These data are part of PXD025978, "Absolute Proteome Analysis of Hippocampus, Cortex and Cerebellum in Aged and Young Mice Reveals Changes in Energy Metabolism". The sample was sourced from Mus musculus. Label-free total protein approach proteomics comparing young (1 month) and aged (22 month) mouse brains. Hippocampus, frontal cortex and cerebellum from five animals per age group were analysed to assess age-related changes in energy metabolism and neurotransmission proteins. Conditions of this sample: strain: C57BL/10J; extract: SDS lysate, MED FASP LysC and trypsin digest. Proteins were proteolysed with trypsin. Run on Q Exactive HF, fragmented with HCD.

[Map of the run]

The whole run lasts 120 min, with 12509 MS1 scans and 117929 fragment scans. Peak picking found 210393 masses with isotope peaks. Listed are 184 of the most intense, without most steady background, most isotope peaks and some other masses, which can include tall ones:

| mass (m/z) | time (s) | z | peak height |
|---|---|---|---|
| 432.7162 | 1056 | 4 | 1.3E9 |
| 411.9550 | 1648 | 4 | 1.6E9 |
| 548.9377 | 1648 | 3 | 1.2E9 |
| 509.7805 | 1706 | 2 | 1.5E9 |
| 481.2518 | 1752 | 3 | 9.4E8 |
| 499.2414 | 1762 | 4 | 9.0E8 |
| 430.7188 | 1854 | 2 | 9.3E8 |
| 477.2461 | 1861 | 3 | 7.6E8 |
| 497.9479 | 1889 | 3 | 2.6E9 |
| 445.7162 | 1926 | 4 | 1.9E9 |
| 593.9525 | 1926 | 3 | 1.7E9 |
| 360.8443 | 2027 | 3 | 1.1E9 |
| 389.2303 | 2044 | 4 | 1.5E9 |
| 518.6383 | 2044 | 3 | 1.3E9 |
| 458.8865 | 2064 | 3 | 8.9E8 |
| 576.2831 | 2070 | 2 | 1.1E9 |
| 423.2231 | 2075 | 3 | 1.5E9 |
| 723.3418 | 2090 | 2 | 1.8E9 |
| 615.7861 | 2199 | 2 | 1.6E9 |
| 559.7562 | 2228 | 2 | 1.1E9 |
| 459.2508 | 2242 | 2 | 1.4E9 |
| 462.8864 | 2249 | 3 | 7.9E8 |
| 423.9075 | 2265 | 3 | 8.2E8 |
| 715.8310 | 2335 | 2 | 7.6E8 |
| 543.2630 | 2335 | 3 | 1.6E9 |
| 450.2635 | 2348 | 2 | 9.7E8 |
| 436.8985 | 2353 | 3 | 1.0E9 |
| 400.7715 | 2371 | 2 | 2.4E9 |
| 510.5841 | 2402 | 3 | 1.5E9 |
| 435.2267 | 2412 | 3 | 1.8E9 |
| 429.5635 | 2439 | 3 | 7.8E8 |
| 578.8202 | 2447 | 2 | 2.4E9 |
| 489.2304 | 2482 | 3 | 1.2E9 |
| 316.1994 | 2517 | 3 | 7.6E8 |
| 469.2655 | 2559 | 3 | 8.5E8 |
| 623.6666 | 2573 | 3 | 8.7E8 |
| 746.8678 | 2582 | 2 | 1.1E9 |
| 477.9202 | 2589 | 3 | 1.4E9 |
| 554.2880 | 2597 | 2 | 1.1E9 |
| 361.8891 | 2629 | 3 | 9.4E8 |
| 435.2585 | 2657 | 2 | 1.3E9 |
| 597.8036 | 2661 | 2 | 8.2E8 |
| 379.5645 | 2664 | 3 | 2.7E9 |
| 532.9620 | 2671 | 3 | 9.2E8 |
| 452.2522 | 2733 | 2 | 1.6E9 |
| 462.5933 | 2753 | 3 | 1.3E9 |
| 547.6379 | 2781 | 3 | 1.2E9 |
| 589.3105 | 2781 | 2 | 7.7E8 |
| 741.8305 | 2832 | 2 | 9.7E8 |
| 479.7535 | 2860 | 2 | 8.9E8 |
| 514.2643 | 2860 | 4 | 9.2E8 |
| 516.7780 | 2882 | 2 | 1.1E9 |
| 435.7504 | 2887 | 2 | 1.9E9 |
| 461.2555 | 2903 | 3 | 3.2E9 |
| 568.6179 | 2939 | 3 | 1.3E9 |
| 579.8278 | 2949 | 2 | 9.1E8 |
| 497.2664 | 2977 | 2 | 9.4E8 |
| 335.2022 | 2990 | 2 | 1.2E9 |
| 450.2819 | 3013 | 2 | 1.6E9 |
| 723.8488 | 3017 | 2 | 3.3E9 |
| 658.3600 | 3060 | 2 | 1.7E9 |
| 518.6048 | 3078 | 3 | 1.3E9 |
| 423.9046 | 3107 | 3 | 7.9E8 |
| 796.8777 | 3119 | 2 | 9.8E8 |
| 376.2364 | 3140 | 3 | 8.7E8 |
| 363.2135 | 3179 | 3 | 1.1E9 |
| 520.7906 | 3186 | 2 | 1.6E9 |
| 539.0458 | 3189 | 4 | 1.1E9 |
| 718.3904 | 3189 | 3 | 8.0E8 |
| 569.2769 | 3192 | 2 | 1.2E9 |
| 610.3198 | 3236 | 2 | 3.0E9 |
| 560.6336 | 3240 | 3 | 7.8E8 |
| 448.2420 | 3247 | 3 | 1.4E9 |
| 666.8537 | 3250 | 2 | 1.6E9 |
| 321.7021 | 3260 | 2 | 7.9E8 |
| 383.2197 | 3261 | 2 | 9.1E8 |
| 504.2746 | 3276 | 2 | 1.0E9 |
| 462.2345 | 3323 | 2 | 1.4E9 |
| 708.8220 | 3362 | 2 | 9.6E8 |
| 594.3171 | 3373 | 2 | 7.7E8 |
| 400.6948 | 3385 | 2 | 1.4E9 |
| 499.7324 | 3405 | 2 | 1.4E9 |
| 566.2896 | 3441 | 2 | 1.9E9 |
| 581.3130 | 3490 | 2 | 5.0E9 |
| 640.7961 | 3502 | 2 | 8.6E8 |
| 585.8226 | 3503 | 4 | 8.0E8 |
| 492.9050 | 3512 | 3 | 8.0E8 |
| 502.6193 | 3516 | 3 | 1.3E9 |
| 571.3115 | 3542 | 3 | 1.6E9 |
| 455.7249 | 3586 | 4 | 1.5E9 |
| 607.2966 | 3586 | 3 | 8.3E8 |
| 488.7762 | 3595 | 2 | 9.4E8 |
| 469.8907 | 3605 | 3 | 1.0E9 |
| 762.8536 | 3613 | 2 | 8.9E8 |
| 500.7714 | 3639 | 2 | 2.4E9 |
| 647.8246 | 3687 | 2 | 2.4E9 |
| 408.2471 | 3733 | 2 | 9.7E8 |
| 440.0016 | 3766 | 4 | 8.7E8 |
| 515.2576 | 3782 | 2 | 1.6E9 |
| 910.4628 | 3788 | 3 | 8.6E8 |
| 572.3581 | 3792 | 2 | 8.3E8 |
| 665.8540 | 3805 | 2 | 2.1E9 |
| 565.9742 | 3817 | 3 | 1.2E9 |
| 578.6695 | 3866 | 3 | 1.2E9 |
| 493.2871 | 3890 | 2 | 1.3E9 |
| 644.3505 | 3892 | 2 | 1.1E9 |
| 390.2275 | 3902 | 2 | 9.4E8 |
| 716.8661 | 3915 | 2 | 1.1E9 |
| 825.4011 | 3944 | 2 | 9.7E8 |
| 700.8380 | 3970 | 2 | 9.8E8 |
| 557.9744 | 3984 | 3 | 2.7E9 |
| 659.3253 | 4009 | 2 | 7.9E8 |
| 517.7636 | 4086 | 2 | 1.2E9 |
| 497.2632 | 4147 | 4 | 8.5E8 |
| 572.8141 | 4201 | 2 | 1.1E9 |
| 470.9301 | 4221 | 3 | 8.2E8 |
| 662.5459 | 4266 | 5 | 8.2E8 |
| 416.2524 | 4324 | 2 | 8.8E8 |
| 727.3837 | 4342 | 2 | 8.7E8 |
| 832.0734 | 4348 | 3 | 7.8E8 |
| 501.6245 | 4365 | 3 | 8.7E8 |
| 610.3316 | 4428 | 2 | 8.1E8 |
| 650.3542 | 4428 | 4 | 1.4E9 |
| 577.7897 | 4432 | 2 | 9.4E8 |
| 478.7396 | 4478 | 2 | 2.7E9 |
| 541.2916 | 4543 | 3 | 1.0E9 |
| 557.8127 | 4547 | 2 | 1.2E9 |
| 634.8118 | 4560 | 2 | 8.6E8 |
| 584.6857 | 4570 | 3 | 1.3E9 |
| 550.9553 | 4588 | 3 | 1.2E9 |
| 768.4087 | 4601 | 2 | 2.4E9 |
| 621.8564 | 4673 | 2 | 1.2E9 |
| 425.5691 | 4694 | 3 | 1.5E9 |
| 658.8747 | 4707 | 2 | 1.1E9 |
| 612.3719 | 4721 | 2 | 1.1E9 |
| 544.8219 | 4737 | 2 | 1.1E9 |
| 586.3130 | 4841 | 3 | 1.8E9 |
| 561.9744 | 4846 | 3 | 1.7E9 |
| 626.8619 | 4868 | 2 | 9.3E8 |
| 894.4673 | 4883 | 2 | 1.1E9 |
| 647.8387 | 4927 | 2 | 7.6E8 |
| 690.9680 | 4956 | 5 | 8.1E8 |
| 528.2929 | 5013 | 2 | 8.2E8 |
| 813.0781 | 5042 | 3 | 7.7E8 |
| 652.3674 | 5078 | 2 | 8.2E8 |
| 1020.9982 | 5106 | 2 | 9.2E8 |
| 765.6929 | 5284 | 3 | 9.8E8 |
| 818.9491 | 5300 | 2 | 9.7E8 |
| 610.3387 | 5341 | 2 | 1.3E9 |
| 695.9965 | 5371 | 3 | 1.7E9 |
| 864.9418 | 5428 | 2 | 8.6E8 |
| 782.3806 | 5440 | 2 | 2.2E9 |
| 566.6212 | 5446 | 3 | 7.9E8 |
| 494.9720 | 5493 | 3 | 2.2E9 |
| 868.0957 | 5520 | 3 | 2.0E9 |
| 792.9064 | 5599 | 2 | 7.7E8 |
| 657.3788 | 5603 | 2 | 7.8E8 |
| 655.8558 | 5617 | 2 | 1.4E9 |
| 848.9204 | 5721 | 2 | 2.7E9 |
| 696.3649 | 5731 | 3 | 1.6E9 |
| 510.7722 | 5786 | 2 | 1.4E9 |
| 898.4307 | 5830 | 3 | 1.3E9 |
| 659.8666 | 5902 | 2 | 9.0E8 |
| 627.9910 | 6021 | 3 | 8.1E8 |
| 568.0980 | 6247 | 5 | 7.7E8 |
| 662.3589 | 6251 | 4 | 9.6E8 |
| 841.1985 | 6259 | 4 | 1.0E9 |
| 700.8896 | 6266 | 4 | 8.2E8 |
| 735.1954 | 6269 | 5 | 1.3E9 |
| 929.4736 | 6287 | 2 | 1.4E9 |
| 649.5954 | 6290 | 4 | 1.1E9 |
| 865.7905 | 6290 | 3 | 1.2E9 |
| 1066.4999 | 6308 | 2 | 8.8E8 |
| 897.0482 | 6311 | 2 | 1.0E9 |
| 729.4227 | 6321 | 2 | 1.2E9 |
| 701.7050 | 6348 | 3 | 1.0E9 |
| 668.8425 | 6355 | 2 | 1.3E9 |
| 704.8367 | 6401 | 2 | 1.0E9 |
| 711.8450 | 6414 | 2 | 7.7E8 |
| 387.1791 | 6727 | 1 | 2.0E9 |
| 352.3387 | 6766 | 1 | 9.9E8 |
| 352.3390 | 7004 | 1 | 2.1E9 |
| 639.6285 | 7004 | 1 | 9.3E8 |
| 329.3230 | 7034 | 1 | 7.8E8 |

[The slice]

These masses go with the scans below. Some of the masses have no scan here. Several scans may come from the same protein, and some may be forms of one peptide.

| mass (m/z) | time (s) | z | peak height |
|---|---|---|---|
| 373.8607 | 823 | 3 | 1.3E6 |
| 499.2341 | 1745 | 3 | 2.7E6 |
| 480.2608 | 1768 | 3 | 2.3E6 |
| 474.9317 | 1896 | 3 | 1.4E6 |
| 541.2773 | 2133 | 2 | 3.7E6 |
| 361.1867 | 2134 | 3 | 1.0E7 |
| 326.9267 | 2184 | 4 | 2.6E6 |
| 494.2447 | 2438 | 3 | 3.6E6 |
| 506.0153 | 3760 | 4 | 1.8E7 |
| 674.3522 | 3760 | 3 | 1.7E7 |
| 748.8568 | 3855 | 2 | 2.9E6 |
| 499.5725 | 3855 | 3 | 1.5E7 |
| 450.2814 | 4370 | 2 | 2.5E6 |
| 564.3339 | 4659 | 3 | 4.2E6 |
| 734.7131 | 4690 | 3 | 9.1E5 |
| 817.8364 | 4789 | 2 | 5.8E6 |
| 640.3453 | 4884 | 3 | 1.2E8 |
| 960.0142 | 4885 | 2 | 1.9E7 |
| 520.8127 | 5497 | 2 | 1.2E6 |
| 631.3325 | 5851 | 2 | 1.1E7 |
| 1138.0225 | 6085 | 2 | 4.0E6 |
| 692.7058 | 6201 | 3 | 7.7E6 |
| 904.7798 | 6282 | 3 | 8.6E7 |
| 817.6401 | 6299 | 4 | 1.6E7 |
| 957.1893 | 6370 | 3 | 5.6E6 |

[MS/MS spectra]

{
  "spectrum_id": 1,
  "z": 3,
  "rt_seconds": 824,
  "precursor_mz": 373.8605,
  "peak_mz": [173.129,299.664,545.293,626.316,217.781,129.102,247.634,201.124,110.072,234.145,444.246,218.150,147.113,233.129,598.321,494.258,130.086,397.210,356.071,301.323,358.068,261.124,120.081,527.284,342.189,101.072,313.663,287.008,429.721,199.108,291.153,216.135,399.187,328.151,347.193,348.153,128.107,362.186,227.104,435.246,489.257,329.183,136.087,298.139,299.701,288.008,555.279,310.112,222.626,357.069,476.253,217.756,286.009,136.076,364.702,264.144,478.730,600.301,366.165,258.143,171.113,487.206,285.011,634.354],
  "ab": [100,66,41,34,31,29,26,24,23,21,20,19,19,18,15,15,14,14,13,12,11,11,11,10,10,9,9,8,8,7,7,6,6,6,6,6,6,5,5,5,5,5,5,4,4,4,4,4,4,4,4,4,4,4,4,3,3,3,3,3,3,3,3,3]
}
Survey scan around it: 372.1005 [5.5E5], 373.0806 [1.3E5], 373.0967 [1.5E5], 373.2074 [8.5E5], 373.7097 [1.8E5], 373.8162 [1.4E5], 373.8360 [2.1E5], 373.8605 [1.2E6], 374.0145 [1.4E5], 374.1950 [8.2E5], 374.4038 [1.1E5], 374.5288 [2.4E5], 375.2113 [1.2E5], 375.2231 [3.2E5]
Peak annotations: y1 at 147.113, y2 at 234.145, y3 at 397.210, y3 2+ at 199.108, y4 at 494.258, y4 2+ at 247.634, b3 at 342.189, b4 at 489.257, b5 at 626.316, b5 2+ at 313.663, b6 2+ at 362.186, y1-H2O at 129.102, y1-NH3 at 130.086, y2-H2O at 216.135, y4-H2O at 476.253, a5 at 598.321, int PYS at 348.153, int NRFH at 555.279, immonium H at 110.072, immonium F at 120.081, immonium Y at 136.076
Peptide candidates:
#1 ANRFHPYSK (0.99)

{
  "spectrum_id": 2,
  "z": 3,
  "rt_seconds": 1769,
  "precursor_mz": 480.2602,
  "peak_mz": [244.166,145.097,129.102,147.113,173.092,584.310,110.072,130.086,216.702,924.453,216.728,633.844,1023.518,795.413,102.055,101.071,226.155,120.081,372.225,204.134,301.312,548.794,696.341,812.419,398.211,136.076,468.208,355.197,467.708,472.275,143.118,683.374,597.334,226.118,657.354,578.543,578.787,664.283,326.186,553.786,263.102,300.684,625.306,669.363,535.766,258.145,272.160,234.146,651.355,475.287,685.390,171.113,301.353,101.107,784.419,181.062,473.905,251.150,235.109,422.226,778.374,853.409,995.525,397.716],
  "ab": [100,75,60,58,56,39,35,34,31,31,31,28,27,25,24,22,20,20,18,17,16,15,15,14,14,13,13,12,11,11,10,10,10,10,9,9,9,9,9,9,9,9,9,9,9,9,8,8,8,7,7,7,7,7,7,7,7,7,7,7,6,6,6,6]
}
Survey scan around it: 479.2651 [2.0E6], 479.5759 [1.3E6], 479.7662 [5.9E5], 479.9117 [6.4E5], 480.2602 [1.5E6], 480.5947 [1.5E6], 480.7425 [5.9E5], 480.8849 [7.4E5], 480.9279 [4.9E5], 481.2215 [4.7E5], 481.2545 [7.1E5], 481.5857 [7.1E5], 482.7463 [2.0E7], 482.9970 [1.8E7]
Peak annotations: y1 at 147.113, y2 at 244.166, y4 at 472.275, y10 2+ at 548.794, y11 2+ at 584.310, y12 2+ at 633.844, y13 2+ at 669.363, b2 at 173.092, b3 at 272.160, y1-H2O at 129.102, y1-NH3 at 130.086, y2-H2O at 226.155, y3-H2O at 355.197, a2 at 145.097, int AGP at 226.118, immonium Q at 101.071, immonium K at 101.107, immonium E at 102.055
Peptide candidates:
#1 TAVAGPRAQDVEPK (0.99)

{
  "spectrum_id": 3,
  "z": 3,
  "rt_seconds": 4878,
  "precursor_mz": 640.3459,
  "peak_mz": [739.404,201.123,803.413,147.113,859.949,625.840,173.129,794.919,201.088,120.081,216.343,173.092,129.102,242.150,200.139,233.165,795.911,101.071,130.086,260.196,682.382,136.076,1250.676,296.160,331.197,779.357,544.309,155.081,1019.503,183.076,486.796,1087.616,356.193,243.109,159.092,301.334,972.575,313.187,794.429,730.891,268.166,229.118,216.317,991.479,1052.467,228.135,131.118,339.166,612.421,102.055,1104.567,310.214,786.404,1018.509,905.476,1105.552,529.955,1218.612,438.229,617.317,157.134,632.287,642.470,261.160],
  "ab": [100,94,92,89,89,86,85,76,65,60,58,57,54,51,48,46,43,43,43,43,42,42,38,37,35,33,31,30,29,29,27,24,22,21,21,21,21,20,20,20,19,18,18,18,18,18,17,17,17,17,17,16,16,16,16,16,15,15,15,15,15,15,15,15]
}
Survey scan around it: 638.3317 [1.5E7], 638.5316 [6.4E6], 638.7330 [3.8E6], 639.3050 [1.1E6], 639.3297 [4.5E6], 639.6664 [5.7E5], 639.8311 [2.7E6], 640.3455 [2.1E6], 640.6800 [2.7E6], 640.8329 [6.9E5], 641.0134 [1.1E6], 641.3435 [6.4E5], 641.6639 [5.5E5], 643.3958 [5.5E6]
Peak annotations: y1 at 147.113, y2 at 260.196, y5 at 642.470, y8 at 972.575, y8 2+ at 486.796, y9 at 1087.616, y9 2+ at 544.309, y10 at 1250.676, y10 2+ at 625.840, y11 2+ at 682.382, y12 2+ at 739.404, b2 at 201.088, y1-H2O at 129.102, y1-NH3 at 130.086, y12-NH3 2+ at 730.891, y13-H2O 2+ at 794.429, y13-NH3 2+ at 794.919, b2-H2O at 183.076, b3-H2O at 296.160, a1 at 102.055, a2 at 173.092, int NI-CO at 200.139, int NI at 228.135, int LQ at 242.150, int QN at 243.109, int ALQ at 313.187, int LQN at 356.193, immonium Q at 101.071, immonium Y at 136.076
Peptide candidates:
#1 EALQNIYDQSDRLLIK (0.99)

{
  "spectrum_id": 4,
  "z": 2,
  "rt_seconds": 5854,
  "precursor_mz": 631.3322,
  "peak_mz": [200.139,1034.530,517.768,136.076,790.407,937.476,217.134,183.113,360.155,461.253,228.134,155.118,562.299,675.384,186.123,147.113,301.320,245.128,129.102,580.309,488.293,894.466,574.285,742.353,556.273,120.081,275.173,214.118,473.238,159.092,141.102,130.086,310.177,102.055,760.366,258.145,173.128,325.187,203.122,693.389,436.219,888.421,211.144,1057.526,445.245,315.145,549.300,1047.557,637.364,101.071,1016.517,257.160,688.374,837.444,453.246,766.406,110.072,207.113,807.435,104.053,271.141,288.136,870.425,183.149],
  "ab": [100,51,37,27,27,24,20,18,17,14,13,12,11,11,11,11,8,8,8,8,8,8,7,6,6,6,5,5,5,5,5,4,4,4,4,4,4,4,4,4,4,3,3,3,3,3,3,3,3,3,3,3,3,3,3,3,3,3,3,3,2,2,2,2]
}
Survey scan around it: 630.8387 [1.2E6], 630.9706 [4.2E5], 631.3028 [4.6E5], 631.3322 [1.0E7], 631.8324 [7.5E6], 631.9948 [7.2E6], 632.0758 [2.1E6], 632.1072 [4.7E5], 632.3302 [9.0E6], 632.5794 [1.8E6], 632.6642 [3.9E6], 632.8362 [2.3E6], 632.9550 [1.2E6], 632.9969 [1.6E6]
Peak annotations: y1 at 147.113, y2 at 275.173, y3 at 461.253, y4 at 562.299, y5 at 675.384, y6 at 790.407, y7 at 937.476, y8 at 1034.530, y8 2+ at 517.768, b2 at 228.134, b3 at 325.187, y1-H2O at 129.102, y1-NH3 at 130.086, y2-H2O at 257.160, y2-NH3 at 258.145, y8-H2O at 1016.517, a2 at 200.139, int LP-CO at 183.149, int LP at 211.144, int PF-CO at 217.134, int PF at 245.128, int TW at 288.136, int WQ at 315.145, int PFD at 360.155, int LPFD at 473.238, int PFDLT at 574.285, int PFDLTW at 760.366, immonium Q at 101.071, immonium F at 120.081, immonium W at 159.092
Peptide candidates:
#1 NLPFDLTWQK (0.99)
Another precursor seems to contribute: QNPLLAEAYSNLGNVYK (3+, m/z 631.99): y2 at 310.177, b4 at 453.246, y5 at 580.309, b6 at 637.364, y6 at 693.389, b7 at 766.406, y7 at 807.435, b8 at 837.444, y8 at 894.466, y9 at 1057.526

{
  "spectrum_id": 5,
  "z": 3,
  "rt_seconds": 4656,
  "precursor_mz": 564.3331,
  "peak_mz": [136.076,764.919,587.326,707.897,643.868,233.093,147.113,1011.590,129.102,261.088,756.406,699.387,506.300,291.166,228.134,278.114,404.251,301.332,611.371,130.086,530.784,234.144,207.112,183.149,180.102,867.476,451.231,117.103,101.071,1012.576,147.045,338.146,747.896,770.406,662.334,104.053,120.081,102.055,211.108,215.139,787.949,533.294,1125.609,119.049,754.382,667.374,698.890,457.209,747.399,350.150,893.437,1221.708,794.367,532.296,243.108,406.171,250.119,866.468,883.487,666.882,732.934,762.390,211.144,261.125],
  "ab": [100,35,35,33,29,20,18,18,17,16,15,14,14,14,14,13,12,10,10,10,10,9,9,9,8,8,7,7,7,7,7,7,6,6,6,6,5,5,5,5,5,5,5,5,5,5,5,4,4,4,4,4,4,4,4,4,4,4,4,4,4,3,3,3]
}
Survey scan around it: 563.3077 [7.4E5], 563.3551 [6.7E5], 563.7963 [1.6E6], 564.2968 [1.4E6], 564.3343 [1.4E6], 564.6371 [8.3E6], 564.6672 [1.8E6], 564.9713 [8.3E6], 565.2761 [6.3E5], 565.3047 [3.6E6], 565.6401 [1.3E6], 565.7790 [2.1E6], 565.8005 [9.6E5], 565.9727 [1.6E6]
Peak annotations: y1 at 147.113, y9 at 1011.590, y9 2+ at 506.300, y11 2+ at 611.371, b2 at 228.134, y1-H2O at 129.102, y1-NH3 at 130.086, y12-H2O 2+ at 666.882, y12-NH3 2+ at 667.374, y14-NH3 2+ at 787.949, b2-NH3 at 211.108, immonium Q at 101.071, immonium E at 102.055
Peptide candidates:
#1 VQLEPIPGRLLQAEK (0.85)
Another precursor seems to contribute: YNQILRIEEELGSK (3+, m/z 564.64): y2 at 234.144, b2 at 278.114, y3 at 291.166, y4 at 404.251, b3 at 406.171, y5 at 533.294, y6 at 662.334

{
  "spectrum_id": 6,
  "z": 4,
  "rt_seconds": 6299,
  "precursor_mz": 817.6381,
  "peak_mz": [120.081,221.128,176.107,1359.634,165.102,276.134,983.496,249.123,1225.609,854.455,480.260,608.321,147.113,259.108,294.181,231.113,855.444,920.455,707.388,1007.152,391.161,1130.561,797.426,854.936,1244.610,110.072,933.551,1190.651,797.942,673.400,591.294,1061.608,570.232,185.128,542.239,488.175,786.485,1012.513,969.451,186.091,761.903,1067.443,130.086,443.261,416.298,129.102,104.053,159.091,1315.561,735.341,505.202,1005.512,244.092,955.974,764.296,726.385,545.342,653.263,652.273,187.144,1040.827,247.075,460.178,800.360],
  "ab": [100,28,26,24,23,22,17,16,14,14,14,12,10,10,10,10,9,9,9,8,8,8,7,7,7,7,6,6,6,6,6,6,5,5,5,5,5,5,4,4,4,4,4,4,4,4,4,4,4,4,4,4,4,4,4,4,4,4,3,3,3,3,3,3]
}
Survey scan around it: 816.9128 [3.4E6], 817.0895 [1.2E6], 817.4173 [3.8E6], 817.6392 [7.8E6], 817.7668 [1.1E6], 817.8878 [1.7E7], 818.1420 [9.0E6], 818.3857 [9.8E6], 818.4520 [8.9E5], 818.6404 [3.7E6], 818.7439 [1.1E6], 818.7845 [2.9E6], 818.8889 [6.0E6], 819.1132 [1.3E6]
Peak annotations: y1 at 147.113, y3 at 416.298, y4 at 545.342, y5 at 673.400, y6 at 786.485, y7 at 933.551, y8 at 1061.608, y9 at 1190.651, y11 2+ at 726.385, y12 2+ at 761.903, y13 2+ at 797.426, y14 2+ at 854.936, y15 2+ at 920.455, y17 2+ at 1005.512, y21 2+ at 1225.609, y25 3+ at 969.451, y26 3+ at 1007.152, y27 3+ at 1040.827, b2 at 249.123, b12 at 1315.561, y1-H2O at 129.102, y1-NH3 at 130.086, b2-H2O at 231.113, a2 at 221.128, int MD at 247.075, int QF at 276.134, int NFE at 391.161, immonium M at 104.053, immonium H at 110.072, immonium F at 120.081, y14 2+ 13C at 855.444
Peptide candidates:
#1 FTLDCTHPVEDGIMDAANFEQFLQERIK (0.99)

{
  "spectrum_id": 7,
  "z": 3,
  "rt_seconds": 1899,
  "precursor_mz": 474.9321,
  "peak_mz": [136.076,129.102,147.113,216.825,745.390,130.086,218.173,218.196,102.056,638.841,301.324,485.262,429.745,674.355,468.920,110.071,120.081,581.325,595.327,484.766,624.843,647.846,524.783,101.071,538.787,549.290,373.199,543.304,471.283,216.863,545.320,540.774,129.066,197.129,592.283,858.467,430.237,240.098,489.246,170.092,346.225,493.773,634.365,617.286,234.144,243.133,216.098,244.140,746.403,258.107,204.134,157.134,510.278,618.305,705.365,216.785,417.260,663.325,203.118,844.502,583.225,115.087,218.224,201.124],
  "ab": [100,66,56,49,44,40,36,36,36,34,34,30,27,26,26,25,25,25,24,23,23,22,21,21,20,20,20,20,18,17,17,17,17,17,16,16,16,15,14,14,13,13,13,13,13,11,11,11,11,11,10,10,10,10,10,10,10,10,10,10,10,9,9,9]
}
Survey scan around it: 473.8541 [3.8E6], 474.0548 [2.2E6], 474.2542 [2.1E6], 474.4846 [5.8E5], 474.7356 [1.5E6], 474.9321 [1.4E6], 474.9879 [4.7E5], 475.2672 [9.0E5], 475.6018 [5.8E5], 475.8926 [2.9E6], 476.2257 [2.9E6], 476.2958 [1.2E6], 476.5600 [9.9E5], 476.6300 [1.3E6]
Peak annotations: y1 at 147.113, y2 at 234.144, b5 at 592.283, b9 2+ at 489.246, b10 2+ at 538.787, b11 2+ at 595.327, b12 2+ at 638.841, y1-H2O at 129.102, y1-NH3 at 130.086, immonium F at 120.081
Peptide candidates:
#1 NRSFSSAARVLSK (0.90)

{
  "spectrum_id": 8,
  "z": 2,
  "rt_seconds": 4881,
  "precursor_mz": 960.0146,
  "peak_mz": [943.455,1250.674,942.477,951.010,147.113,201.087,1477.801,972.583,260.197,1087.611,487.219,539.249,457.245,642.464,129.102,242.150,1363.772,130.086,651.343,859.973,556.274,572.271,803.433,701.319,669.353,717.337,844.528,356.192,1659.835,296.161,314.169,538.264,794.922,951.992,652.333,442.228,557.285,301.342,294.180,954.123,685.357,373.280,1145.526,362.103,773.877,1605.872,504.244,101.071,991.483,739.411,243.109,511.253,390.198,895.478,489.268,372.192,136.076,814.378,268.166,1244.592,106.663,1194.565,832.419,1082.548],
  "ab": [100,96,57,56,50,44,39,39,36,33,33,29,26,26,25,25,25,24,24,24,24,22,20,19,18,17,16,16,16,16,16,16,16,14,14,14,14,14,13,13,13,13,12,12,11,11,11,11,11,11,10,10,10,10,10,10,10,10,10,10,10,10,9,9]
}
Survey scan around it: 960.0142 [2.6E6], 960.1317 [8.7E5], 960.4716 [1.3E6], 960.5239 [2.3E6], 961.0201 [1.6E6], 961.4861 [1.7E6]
The same neutral mass as scan 3, in a different charge state and at about the same time. Recurring here: that scan's b2, y1, y2, y5, y8, y9, y10 and y12 2+.
Peak annotations: y1 at 147.113, y2 at 260.197, y3 at 373.280, y5 at 642.464, y7 at 844.528, y8 at 972.583, y9 at 1087.611, y10 at 1250.674, y11 at 1363.772, y12 at 1477.801, y12 2+ at 739.411, y13 at 1605.872, y13 2+ at 803.433, y14 2+ at 859.973, b2 at 201.087, b3 at 314.169, b4 at 442.228, b5 at 556.274, b6 at 669.353, b7 at 832.419, b12 2+ at 717.337, b13 2+ at 773.877, b14 at 1659.835, y1-H2O at 129.102, y1-NH3 at 130.086, y13-NH3 2+ at 794.922, b3-H2O at 296.161, b5-H2O at 538.264, b5-NH3 at 539.249, b6-H2O at 651.343, b6-NH3 at 652.333, p-H2O 2+ at 951.010, int LQ at 242.150, int QN at 243.109, int LQN at 356.192, immonium Q at 101.071, immonium Y at 136.076
Peptide candidates:
#1 EALQNIYDQSDRLLIK (0.99)

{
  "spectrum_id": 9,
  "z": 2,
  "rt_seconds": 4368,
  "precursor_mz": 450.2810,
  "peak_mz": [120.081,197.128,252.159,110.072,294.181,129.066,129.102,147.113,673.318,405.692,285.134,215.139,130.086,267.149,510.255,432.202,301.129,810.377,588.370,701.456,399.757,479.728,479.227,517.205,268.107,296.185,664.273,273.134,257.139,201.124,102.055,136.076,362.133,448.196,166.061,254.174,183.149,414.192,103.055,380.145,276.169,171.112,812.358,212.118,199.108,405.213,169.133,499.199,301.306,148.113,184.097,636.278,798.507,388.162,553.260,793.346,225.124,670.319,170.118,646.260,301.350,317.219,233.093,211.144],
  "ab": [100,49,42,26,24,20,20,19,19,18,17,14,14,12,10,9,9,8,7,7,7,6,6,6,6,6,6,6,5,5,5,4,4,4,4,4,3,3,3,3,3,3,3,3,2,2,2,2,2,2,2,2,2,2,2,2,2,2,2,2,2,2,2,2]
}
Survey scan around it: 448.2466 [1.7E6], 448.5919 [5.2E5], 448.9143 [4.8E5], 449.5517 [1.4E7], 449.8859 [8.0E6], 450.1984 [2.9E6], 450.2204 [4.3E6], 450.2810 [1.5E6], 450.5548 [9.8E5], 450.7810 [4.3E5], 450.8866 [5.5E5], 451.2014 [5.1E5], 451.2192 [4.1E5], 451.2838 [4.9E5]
Peak annotations: y1 at 147.113, y3 at 317.219, y6 at 588.370, y7 at 701.456, y8 at 798.507, y8 2+ at 399.757, b2 at 199.108, y1-H2O at 129.102, y1-NH3 at 130.086, b3-H2O at 294.181, a2 at 171.112
Peptide candidates:
#1 TPLSALGLK (0.80)

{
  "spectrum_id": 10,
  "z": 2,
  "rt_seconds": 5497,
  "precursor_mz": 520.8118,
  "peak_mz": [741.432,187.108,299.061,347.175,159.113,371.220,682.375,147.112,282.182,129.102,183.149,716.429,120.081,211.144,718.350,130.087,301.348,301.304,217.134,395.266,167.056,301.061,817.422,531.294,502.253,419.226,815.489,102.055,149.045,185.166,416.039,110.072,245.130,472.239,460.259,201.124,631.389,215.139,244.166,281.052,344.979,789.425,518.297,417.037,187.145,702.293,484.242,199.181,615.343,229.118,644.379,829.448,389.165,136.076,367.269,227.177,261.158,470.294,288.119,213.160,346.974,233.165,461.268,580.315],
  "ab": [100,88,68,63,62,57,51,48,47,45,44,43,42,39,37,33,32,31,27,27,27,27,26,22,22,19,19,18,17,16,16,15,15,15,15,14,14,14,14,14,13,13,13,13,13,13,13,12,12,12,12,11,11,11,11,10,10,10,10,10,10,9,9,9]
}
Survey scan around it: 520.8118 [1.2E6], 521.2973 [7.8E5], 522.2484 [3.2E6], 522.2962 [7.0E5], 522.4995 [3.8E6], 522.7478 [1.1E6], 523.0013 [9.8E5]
Peak annotations: y1 at 147.112, y3 at 347.175, y4 at 460.259, y5 at 531.294, y6 at 644.379, y7 at 741.432, y7 2+ at 371.220, b2 at 187.108, y1-H2O at 129.102, y1-NH3 at 130.087, b3-H2O at 282.182, a2 at 159.113, int IPLA at 395.266
Peptide candidates:
#1 SVIPLALPCK (0.99)

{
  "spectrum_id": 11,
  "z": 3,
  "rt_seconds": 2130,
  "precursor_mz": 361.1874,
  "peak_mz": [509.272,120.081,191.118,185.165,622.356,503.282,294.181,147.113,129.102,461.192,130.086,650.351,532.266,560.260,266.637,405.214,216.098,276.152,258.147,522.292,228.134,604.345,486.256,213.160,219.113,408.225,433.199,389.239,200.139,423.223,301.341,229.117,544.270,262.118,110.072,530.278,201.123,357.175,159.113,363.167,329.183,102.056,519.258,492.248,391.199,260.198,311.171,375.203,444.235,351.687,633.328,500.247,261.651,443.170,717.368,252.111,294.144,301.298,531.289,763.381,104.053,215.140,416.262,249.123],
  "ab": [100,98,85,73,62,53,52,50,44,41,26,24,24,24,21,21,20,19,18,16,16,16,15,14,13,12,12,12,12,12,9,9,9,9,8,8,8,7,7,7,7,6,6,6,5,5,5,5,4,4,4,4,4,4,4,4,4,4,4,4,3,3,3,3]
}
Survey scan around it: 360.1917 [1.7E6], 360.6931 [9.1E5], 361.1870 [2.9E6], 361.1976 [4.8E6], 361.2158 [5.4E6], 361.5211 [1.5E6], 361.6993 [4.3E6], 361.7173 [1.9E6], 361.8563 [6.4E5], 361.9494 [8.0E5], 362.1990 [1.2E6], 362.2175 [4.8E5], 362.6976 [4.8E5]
Peak annotations: y1 at 147.113, y2 at 294.181, y3 at 423.223, y4 at 522.292, y4 2+ at 261.651, y7 2+ at 391.199, b5 at 461.192, b6 at 560.260, y1-H2O at 129.102, y1-NH3 at 130.086, y3-H2O at 405.214, y7-H2O at 763.381, a5 at 433.199, a6 at 532.266, immonium E at 102.056, immonium F at 120.081
Peptide candidates:
#1 SRGCGVVEFK (0.99)

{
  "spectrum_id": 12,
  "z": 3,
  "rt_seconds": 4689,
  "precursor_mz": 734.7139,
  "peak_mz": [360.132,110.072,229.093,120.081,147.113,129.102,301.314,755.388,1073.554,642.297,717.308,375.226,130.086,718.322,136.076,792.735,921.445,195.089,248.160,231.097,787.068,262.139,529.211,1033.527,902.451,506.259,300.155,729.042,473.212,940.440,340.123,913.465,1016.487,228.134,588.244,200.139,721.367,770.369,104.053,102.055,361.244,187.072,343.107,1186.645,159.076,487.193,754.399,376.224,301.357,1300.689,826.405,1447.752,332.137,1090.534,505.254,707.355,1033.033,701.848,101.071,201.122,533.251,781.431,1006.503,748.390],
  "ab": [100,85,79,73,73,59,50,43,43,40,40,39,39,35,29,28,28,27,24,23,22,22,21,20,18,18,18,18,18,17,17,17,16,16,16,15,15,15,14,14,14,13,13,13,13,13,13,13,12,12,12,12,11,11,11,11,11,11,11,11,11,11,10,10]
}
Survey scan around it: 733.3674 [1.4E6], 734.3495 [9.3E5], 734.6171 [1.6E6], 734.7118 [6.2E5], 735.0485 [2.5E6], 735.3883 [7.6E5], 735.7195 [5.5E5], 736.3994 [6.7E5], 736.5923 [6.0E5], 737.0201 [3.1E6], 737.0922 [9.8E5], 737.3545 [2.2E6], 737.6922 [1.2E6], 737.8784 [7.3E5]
Peak annotations: y1 at 147.113, y2 at 248.160, y3 at 361.244, y9 at 1073.554, y10 at 1186.645, y11 at 1300.689, y12 at 1447.752, y18 2+ at 1033.033, b2 at 195.089, b5 at 529.211, b6 at 642.297, b7 at 755.388, b8 at 902.451, b9 at 1016.487, b16 2+ at 921.445, y1-H2O at 129.102, y1-NH3 at 130.086, p-NH3 3+ at 729.042, int NL-CO at 200.139, int LS at 201.122, int NL at 228.134, int GGN at 229.093, immonium Q at 101.071, immonium E at 102.055, immonium H at 110.072, immonium F at 120.081, immonium Y at 136.076, y18 2+ 13C at 1033.527
Peptide candidates:
#1 HGGNYLLFNLSEQRPDITK (0.99)

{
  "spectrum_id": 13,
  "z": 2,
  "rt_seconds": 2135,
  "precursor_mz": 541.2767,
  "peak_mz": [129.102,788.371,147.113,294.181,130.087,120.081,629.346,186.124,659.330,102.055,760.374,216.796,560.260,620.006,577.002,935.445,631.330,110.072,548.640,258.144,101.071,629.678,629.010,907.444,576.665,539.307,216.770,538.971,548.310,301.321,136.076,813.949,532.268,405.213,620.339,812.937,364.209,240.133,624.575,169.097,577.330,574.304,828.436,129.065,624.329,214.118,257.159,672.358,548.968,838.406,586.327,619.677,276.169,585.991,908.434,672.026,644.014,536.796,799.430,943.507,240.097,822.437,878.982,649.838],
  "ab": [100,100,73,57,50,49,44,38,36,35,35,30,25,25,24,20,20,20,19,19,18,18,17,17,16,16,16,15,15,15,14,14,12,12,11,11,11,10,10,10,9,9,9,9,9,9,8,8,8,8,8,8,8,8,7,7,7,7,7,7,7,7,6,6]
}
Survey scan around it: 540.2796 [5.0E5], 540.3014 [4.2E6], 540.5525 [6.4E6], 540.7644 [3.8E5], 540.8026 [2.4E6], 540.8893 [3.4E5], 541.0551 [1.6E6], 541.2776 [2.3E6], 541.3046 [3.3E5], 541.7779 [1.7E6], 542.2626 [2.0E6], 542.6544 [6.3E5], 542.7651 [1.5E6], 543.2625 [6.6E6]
Same neutral mass as scan 11, at another charge and at about the same time. Shared peaks include that scan's b6, y1 and y2.
Peak annotations: y1 at 147.113, y2 at 294.181, y8 at 838.406, b6 at 560.260, b7 at 659.330, b8 at 788.371, b9 at 935.445, y1-H2O at 129.102, y1-NH3 at 130.087, y2-H2O at 276.169, y3-H2O at 405.213, a7 at 631.330, a8 at 760.374, a9 at 907.444, p-H2O 2+ at 532.268, immonium E at 102.055, immonium F at 120.081
Peptide candidates:
#1 SRGCGVVEFK (0.99)

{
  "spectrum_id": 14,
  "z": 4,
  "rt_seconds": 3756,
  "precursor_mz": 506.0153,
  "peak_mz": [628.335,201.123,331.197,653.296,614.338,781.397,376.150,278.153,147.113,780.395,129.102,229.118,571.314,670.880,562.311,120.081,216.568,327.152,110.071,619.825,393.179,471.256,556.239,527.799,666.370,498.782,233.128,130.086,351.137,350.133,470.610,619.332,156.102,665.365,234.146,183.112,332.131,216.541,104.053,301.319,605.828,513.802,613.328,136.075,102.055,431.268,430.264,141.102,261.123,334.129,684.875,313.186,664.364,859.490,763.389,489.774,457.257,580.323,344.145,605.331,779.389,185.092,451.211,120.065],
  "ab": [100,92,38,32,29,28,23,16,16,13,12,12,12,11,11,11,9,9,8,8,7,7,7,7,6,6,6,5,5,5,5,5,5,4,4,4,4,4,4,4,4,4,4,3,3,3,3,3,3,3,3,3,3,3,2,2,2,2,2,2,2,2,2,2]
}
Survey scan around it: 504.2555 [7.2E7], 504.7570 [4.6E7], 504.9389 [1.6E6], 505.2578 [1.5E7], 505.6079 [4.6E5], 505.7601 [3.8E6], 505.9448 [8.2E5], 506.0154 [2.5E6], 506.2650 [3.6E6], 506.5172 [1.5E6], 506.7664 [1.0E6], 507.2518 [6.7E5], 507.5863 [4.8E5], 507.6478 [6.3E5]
Peak annotations: y1 at 147.113, y2 at 278.153, y3 at 393.179, y4 at 556.239, y5 at 653.296, y5 2+ at 327.152, b8 2+ at 471.256, b9 2+ at 527.799, b10 2+ at 571.314, b11 2+ at 628.335, b12 2+ at 684.875, y1-H2O at 129.102, y1-NH3 at 130.086, y2-NH3 at 261.123, y3-NH3 at 376.150, b10-H2O 2+ at 562.311, b11-H2O 2+ at 619.332, b11-NH3 2+ at 619.825, int IS-H2O at 183.112, int IS at 201.123, immonium M at 104.053, immonium F at 120.081, immonium Y at 136.075
Peptide candidates:
#1 GPNRNRVFISNIPYDMK (0.99)

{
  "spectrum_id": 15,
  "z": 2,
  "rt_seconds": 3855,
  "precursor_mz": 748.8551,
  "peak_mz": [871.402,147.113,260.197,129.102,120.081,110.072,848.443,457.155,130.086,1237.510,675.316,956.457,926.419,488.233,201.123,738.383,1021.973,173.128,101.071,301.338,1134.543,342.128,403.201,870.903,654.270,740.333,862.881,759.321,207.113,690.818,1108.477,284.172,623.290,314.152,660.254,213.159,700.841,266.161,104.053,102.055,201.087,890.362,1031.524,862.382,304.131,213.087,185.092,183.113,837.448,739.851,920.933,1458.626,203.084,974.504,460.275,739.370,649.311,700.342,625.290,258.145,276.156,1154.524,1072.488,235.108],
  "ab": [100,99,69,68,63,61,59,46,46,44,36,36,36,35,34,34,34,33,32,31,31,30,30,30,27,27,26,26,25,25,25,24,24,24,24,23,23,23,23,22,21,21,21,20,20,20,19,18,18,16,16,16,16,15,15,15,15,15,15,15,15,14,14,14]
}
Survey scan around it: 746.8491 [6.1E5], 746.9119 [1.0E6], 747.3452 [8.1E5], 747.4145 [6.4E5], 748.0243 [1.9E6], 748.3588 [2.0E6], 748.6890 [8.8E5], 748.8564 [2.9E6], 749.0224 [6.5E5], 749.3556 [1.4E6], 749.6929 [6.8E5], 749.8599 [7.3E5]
Peak annotations: y1 at 147.113, y2 at 260.197, y4 at 460.275, y6 at 738.383, y7 at 837.448, y8 at 974.504, y9 at 1031.524, y10 at 1134.543, y12 2+ at 675.316, b2 at 235.108, b6 at 660.254, b7 at 759.321, b8 at 890.362, b10 at 1108.477, b11 at 1237.510, y1-H2O at 129.102, y1-NH3 at 130.086, y11-NH3 2+ at 623.290, a2 at 207.113, p-H2O 2+ at 739.851, p-NH3 2+ at 740.333, int AE at 201.087, immonium Q at 101.071, immonium E at 102.055, immonium M at 104.053, immonium H at 110.072, immonium F at 120.081
Peptide candidates:
#1 FSQCGHVMFAEIK (0.99)

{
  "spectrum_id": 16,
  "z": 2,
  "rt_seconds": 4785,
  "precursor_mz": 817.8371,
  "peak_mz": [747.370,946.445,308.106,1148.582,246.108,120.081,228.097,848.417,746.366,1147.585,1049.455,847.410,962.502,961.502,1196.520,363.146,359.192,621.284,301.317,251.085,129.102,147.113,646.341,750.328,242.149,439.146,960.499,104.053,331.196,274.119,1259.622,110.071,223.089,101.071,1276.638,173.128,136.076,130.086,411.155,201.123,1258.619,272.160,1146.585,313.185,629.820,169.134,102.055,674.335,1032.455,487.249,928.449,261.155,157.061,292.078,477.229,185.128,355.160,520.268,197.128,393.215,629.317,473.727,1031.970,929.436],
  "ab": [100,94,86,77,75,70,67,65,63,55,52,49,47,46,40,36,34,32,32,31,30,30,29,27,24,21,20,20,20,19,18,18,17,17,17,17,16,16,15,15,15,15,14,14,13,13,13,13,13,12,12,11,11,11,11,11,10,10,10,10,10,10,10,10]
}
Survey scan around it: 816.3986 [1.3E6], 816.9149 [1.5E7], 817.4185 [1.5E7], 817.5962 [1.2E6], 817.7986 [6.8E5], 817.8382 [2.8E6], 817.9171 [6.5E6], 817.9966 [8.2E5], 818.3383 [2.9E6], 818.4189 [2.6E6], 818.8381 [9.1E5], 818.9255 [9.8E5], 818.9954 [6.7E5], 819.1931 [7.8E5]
Peak annotations: y1 at 147.113, y2 at 261.155, y4 at 477.229, y6 at 621.284, y7 at 750.328, y9 at 946.445, y9 2+ at 473.727, y10 at 1049.455, y11 at 1196.520, b2 at 251.085, b3 at 308.106, b4 at 439.146, y1-H2O at 129.102, y1-NH3 at 130.086, a2 at 223.089, int CGM at 292.078, immonium E at 102.055, immonium M at 104.053, immonium F at 120.081
Peptide candidates:
#1 FCGMFCPVEGSSENK (0.99)
Another precursor seems to contribute: SSALQWLTPEQTSGK (2+, m/z 816.91): b3 at 246.108, b4 at 359.192, b5 at 487.249, y5 at 520.268, y7 at 746.366, y8 at 847.410, y9 at 960.499

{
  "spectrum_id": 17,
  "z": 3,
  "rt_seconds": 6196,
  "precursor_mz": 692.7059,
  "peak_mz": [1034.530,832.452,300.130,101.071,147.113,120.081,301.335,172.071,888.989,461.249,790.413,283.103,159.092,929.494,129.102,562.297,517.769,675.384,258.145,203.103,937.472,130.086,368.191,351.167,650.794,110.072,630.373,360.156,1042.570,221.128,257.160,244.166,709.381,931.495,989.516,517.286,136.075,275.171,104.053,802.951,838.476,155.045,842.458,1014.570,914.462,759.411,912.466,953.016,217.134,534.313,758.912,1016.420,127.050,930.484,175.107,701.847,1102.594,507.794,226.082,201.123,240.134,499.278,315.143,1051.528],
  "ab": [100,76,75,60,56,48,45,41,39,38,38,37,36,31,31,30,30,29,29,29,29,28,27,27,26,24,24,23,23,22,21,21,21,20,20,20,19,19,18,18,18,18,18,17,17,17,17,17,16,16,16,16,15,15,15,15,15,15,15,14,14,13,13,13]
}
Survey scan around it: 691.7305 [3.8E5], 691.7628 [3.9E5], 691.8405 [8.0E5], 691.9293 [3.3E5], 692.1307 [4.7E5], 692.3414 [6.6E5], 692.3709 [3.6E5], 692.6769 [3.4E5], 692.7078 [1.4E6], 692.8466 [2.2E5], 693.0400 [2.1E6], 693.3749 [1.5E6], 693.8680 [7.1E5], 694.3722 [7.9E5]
Against scan 4, this peptide measures about 814.45 Da heavier. Shared peaks include scan 4's y2, y3, y4, y5, y6, y7, y8 and y8 2+. Shifted by that mass: that scan's b2 to 1042.570 (b9 here).
Peak annotations: y1 at 147.113, y2 at 275.171, y3 at 461.249, y4 at 562.297, y5 at 675.384, y6 at 790.413, y7 at 937.472, y8 at 1034.530, y8 2+ at 517.769, y11 2+ at 709.381, y12 2+ at 758.912, y13 2+ at 832.452, y14 2+ at 888.989, y15 2+ at 953.016, b2 at 172.071, b3 at 300.130, b8 at 929.494, b9 at 1042.570, y1-H2O at 129.102, y1-NH3 at 130.086, y2-H2O at 257.160, y2-NH3 at 258.145, b2-NH3 at 155.045, b3-NH3 at 283.103, b8-NH3 at 912.466, int WQ at 315.143, int PFD at 360.156, int FVRN at 517.286, immonium Q at 101.071, immonium F at 120.081, immonium W at 159.092, y12 2+ 13C at 759.411
Peptide candidates:
#1 GNQIFVRNLPFDLTWQK (0.99)

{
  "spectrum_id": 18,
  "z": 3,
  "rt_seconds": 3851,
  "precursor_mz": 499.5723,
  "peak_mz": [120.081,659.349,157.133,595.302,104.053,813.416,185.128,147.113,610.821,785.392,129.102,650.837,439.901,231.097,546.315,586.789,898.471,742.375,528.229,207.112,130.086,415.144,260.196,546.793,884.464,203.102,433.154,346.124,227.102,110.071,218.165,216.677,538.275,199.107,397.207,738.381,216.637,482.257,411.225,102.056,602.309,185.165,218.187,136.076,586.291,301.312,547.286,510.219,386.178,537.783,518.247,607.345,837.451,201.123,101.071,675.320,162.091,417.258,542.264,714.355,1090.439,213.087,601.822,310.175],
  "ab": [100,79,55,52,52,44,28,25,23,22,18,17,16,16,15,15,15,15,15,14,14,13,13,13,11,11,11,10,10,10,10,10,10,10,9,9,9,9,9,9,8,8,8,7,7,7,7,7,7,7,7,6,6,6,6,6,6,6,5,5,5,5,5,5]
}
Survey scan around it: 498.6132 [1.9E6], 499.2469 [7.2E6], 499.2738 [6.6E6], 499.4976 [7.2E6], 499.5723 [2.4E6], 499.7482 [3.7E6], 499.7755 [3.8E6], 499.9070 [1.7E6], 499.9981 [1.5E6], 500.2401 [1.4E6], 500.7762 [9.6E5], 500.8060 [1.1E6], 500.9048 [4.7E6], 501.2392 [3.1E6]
Same neutral mass as scan 15, in a different charge state and at about the same time. The peaks in common include scan 15's y1, y2, y6, y7 and y12 2+.
Peak annotations: y1 at 147.113, y2 at 260.196, y5 at 607.345, y6 at 738.381, y7 at 837.451, y12 2+ at 675.320, y1-H2O at 129.102, y1-NH3 at 130.086, b9-H2O 2+ at 510.219, a2 at 207.112, immonium Q at 101.071, immonium E at 102.056, immonium M at 104.053, immonium H at 110.071, immonium F at 120.081
Peptide candidates:
#1 FSQCGHVMFAEIK (0.99)

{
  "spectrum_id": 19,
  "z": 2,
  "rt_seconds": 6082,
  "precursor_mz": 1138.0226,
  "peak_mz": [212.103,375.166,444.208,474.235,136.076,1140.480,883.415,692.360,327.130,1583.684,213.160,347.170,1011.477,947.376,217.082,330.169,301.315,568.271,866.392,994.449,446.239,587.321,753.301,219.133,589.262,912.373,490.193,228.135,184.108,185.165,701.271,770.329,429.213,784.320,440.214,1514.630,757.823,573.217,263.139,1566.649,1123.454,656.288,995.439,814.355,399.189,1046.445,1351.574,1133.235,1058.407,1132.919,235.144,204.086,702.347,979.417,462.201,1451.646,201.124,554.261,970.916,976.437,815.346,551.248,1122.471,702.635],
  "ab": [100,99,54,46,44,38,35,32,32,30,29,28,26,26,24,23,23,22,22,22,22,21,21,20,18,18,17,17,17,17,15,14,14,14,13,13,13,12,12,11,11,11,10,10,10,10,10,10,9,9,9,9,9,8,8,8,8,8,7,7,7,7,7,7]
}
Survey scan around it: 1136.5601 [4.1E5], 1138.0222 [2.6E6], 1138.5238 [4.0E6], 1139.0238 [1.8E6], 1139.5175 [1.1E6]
Peak annotations: -
Peptide candidates: no peptide assigned

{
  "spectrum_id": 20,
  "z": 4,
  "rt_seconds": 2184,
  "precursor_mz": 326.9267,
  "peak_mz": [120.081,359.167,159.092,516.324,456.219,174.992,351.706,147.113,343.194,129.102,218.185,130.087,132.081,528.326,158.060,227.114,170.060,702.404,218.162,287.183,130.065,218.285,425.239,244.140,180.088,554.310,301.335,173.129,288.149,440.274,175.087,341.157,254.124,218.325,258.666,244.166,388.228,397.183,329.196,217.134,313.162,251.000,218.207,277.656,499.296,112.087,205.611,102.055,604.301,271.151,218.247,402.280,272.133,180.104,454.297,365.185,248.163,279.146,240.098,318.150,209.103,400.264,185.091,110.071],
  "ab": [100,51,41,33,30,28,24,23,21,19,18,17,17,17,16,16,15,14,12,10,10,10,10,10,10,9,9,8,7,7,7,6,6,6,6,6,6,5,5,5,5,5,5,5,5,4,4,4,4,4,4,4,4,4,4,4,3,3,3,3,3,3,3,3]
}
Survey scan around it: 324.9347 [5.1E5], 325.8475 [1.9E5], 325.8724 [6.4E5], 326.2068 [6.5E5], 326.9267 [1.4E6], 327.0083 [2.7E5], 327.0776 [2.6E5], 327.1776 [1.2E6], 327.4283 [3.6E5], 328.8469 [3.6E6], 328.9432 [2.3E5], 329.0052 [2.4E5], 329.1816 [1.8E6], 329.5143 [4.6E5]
Peak annotations: y1 at 147.113, y3 at 402.280, y4 at 516.324, y4 2+ at 258.666, y5 at 702.404, y5 2+ at 351.706, y6 2+ at 425.239, b2 at 244.140, b3 at 359.167, b3 2+ at 180.088, b4 at 456.219, y1-H2O at 129.102, y1-NH3 at 130.087, y4-NH3 at 499.296, y5-NH3 2+ at 343.194, b2-NH3 at 227.114, b3-H2O at 341.157, int NR at 271.151, int RD at 272.133, int FWNR at 604.301, immonium R-NH3 at 112.087, immonium F at 120.081, immonium W at 159.092
Peptide candidates:
#1 SRDPFWNRVK (0.99)

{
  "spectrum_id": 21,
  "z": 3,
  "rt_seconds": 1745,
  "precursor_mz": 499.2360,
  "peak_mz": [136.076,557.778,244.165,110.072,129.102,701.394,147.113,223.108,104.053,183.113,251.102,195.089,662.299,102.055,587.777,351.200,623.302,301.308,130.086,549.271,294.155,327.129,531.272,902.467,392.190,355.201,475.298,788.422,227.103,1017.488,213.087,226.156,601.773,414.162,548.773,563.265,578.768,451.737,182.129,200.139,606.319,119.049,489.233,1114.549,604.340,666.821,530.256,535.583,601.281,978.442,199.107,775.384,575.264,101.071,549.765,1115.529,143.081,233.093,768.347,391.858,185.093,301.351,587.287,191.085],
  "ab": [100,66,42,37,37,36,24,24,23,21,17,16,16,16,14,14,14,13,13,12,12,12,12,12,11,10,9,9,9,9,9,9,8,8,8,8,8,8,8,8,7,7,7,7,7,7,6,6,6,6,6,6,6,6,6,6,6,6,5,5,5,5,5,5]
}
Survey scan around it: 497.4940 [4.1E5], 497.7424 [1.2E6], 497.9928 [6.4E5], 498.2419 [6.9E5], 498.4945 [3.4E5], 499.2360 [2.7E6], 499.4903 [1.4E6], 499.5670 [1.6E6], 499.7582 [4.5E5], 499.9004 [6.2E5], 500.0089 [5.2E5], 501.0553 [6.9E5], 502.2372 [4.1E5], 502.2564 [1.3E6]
Peak annotations: y1 at 147.113, y4 at 475.298, y5 at 604.340, y6 at 701.394, y6 2+ at 351.200, y7 at 788.422, y8 at 902.467, y8 2+ at 451.737, y9 at 1017.488, y10 at 1114.549, y10 2+ at 557.778, y11 2+ at 623.302, b2 at 251.102, y1-H2O at 129.102, y1-NH3 at 130.086, y2-H2O at 200.139, y10-H2O 2+ at 548.773, b2-H2O at 233.093, a2 at 223.108, int SP at 185.093, int PE-CO at 199.107, int PD at 213.087, int PE at 227.103, int PDN at 327.129, int PDNS at 414.162, immonium E at 102.055, immonium M at 104.053, immonium Y at 136.076
Peptide candidates:
#1 YSMPDNSPETRAK (0.90)

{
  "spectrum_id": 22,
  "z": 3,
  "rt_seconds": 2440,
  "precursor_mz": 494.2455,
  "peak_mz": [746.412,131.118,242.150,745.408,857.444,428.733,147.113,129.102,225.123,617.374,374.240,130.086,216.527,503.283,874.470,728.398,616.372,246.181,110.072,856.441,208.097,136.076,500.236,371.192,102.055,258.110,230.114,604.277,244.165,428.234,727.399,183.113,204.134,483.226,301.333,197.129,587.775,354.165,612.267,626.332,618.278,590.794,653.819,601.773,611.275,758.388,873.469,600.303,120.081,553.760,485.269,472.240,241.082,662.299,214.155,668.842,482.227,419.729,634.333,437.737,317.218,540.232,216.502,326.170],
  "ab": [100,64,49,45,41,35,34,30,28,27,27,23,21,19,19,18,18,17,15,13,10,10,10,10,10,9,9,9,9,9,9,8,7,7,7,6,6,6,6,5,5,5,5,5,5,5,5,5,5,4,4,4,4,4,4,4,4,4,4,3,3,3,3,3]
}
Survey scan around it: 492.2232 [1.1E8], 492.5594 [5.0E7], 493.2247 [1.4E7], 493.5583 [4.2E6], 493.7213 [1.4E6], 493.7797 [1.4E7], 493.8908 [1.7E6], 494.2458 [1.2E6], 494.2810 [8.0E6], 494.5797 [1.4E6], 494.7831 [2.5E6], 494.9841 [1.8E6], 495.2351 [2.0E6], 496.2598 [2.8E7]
Peak annotations: -
Peptide candidates: unidentified

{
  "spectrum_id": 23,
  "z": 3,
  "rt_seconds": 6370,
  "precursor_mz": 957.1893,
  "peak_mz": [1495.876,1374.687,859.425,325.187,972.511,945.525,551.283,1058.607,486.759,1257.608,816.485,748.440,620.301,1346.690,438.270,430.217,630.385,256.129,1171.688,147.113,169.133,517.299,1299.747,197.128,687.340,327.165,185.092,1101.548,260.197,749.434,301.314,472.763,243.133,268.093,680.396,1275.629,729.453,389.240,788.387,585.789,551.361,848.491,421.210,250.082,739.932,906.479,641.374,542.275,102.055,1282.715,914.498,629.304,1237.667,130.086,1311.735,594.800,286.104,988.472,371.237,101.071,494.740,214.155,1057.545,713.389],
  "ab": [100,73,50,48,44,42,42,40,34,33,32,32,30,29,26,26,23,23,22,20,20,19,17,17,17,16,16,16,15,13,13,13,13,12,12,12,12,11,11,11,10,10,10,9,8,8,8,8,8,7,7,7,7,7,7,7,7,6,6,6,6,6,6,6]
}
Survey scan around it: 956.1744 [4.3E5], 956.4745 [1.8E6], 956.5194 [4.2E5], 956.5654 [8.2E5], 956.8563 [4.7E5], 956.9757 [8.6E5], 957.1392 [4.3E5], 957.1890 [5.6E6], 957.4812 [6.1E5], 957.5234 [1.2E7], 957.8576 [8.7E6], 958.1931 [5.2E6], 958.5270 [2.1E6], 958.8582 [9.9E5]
Peak annotations: y1 at 147.113, y2 at 260.197, y3 at 389.240, y4 at 517.299, y5 at 630.385, y6 at 729.453, y7 at 816.485, y8 at 945.525, y9 at 1058.607, y10 at 1171.688, y11 at 1299.747, y13 at 1495.876, y13 2+ at 748.440, b6 at 687.340, b7 at 788.387, b8 at 859.425, b8 2+ at 430.217, b9 at 972.511, b9 2+ at 486.759, b10 at 1101.548, b10 2+ at 551.283, b11 2+ at 594.800, b12 at 1275.629, b13 at 1374.687, b17 2+ at 906.479, y1-NH3 at 130.086, y11-NH3 at 1282.715, y11-H2O 2+ at 641.374, y13-NH3 2+ at 739.932, b8-H2O 2+ at 421.210, b10-H2O 2+ at 542.275, b11-H2O 2+ at 585.789, b12-H2O at 1257.608, b12-H2O 2+ at 629.304, a13 at 1346.690, int VP-CO at 169.133, int VP at 197.128, int EI at 243.133, int PVQ at 325.187, int PVQL at 438.270, int PVQLLE at 680.396, immonium Q at 101.071, immonium E at 102.055
Peptide candidates:
#1 SSNREITAIESSVPVQLLESVLQELK (0.99)

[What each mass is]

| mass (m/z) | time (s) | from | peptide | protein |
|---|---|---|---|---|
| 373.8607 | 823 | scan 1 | ANRFHPYSK | Myef2 |
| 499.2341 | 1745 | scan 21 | YSMPDNSPETRAK | Tns1 |
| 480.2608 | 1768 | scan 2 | TAVAGPRAQDVEPK | Tns1 |
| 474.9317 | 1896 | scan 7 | NRSFSSAARVLSK | Nup155 |
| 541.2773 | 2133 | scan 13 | SRGCGVVEFK | Myef2 |
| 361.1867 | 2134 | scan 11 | SRGCGVVEFK | Myef2 |
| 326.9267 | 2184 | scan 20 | SRDPFWNRVK | Nup155 |
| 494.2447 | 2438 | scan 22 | unknown | - |
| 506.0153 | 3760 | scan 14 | GPNRNRVFISNIPYDMK | Myef2 |
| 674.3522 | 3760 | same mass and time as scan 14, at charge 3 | GPNRNRVFISNIPYDMK | Myef2 |
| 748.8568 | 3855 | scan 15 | FSQCGHVMFAEIK | Myef2 |
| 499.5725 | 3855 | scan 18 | FSQCGHVMFAEIK | Myef2 |
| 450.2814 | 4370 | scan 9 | TPLSALGLK (uncertain) | Tns1, if the peptide is right |
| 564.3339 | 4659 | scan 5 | VQLEPIPGRLLQAEK | Dguok |
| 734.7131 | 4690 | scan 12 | HGGNYLLFNLSEQRPDITK | Tns1 |
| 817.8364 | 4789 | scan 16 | FCGMFCPVEGSSENK | Dpysl2 |
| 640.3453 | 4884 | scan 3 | EALQNIYDQSDRLLIK | Dpysl2 |
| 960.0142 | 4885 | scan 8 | EALQNIYDQSDRLLIK | Dpysl2 |
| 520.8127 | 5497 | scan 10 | SVIPLALPCK | Tns1 |
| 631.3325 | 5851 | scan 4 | NLPFDLTWQK | Myef2 |
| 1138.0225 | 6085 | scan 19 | unknown | - |
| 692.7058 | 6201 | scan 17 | GNQIFVRNLPFDLTWQK | Myef2 |
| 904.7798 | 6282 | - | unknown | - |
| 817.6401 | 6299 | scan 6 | FTLDCTHPVEDGIMDAANFEQFLQERIK | Rpl22 |
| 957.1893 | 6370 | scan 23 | SSNREITAIESSVPVQLLESVLQELK | Nup155 |

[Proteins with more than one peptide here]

- Scans 1, 4, 11, 13, 14, 15, 17 and 18: 6 peptides of Myelin expression factor 2 (Myef2, Q8C854). These scans cover residues 68-76, 87-103, 131-140, 513-529 and 534-546 of its 591 residues.
- Scans 2, 10, 12 and 21: 4 peptides of Tensin-1 (Tns1, E9Q0S6). These scans cover residues 222-240, 1187-1200, 1593-1605 and 1711-1720 of its 1888 residues. Scan 9 may belong here too.
- Scans 3, 8 and 16: 2 peptides of Dihydropyrimidinase-related protein 2 (Dpysl2, A0AAQ4VMY7). These scans cover residues 34-48 and 106-121 of its 673 residues.
- Scans 7, 20 and 23: 3 peptides of Nuclear pore complex protein Nup155 (Nup155, Q99P88). These scans cover residues 690-715, 1088-1100 and 1309-1318 of its 1391 residues.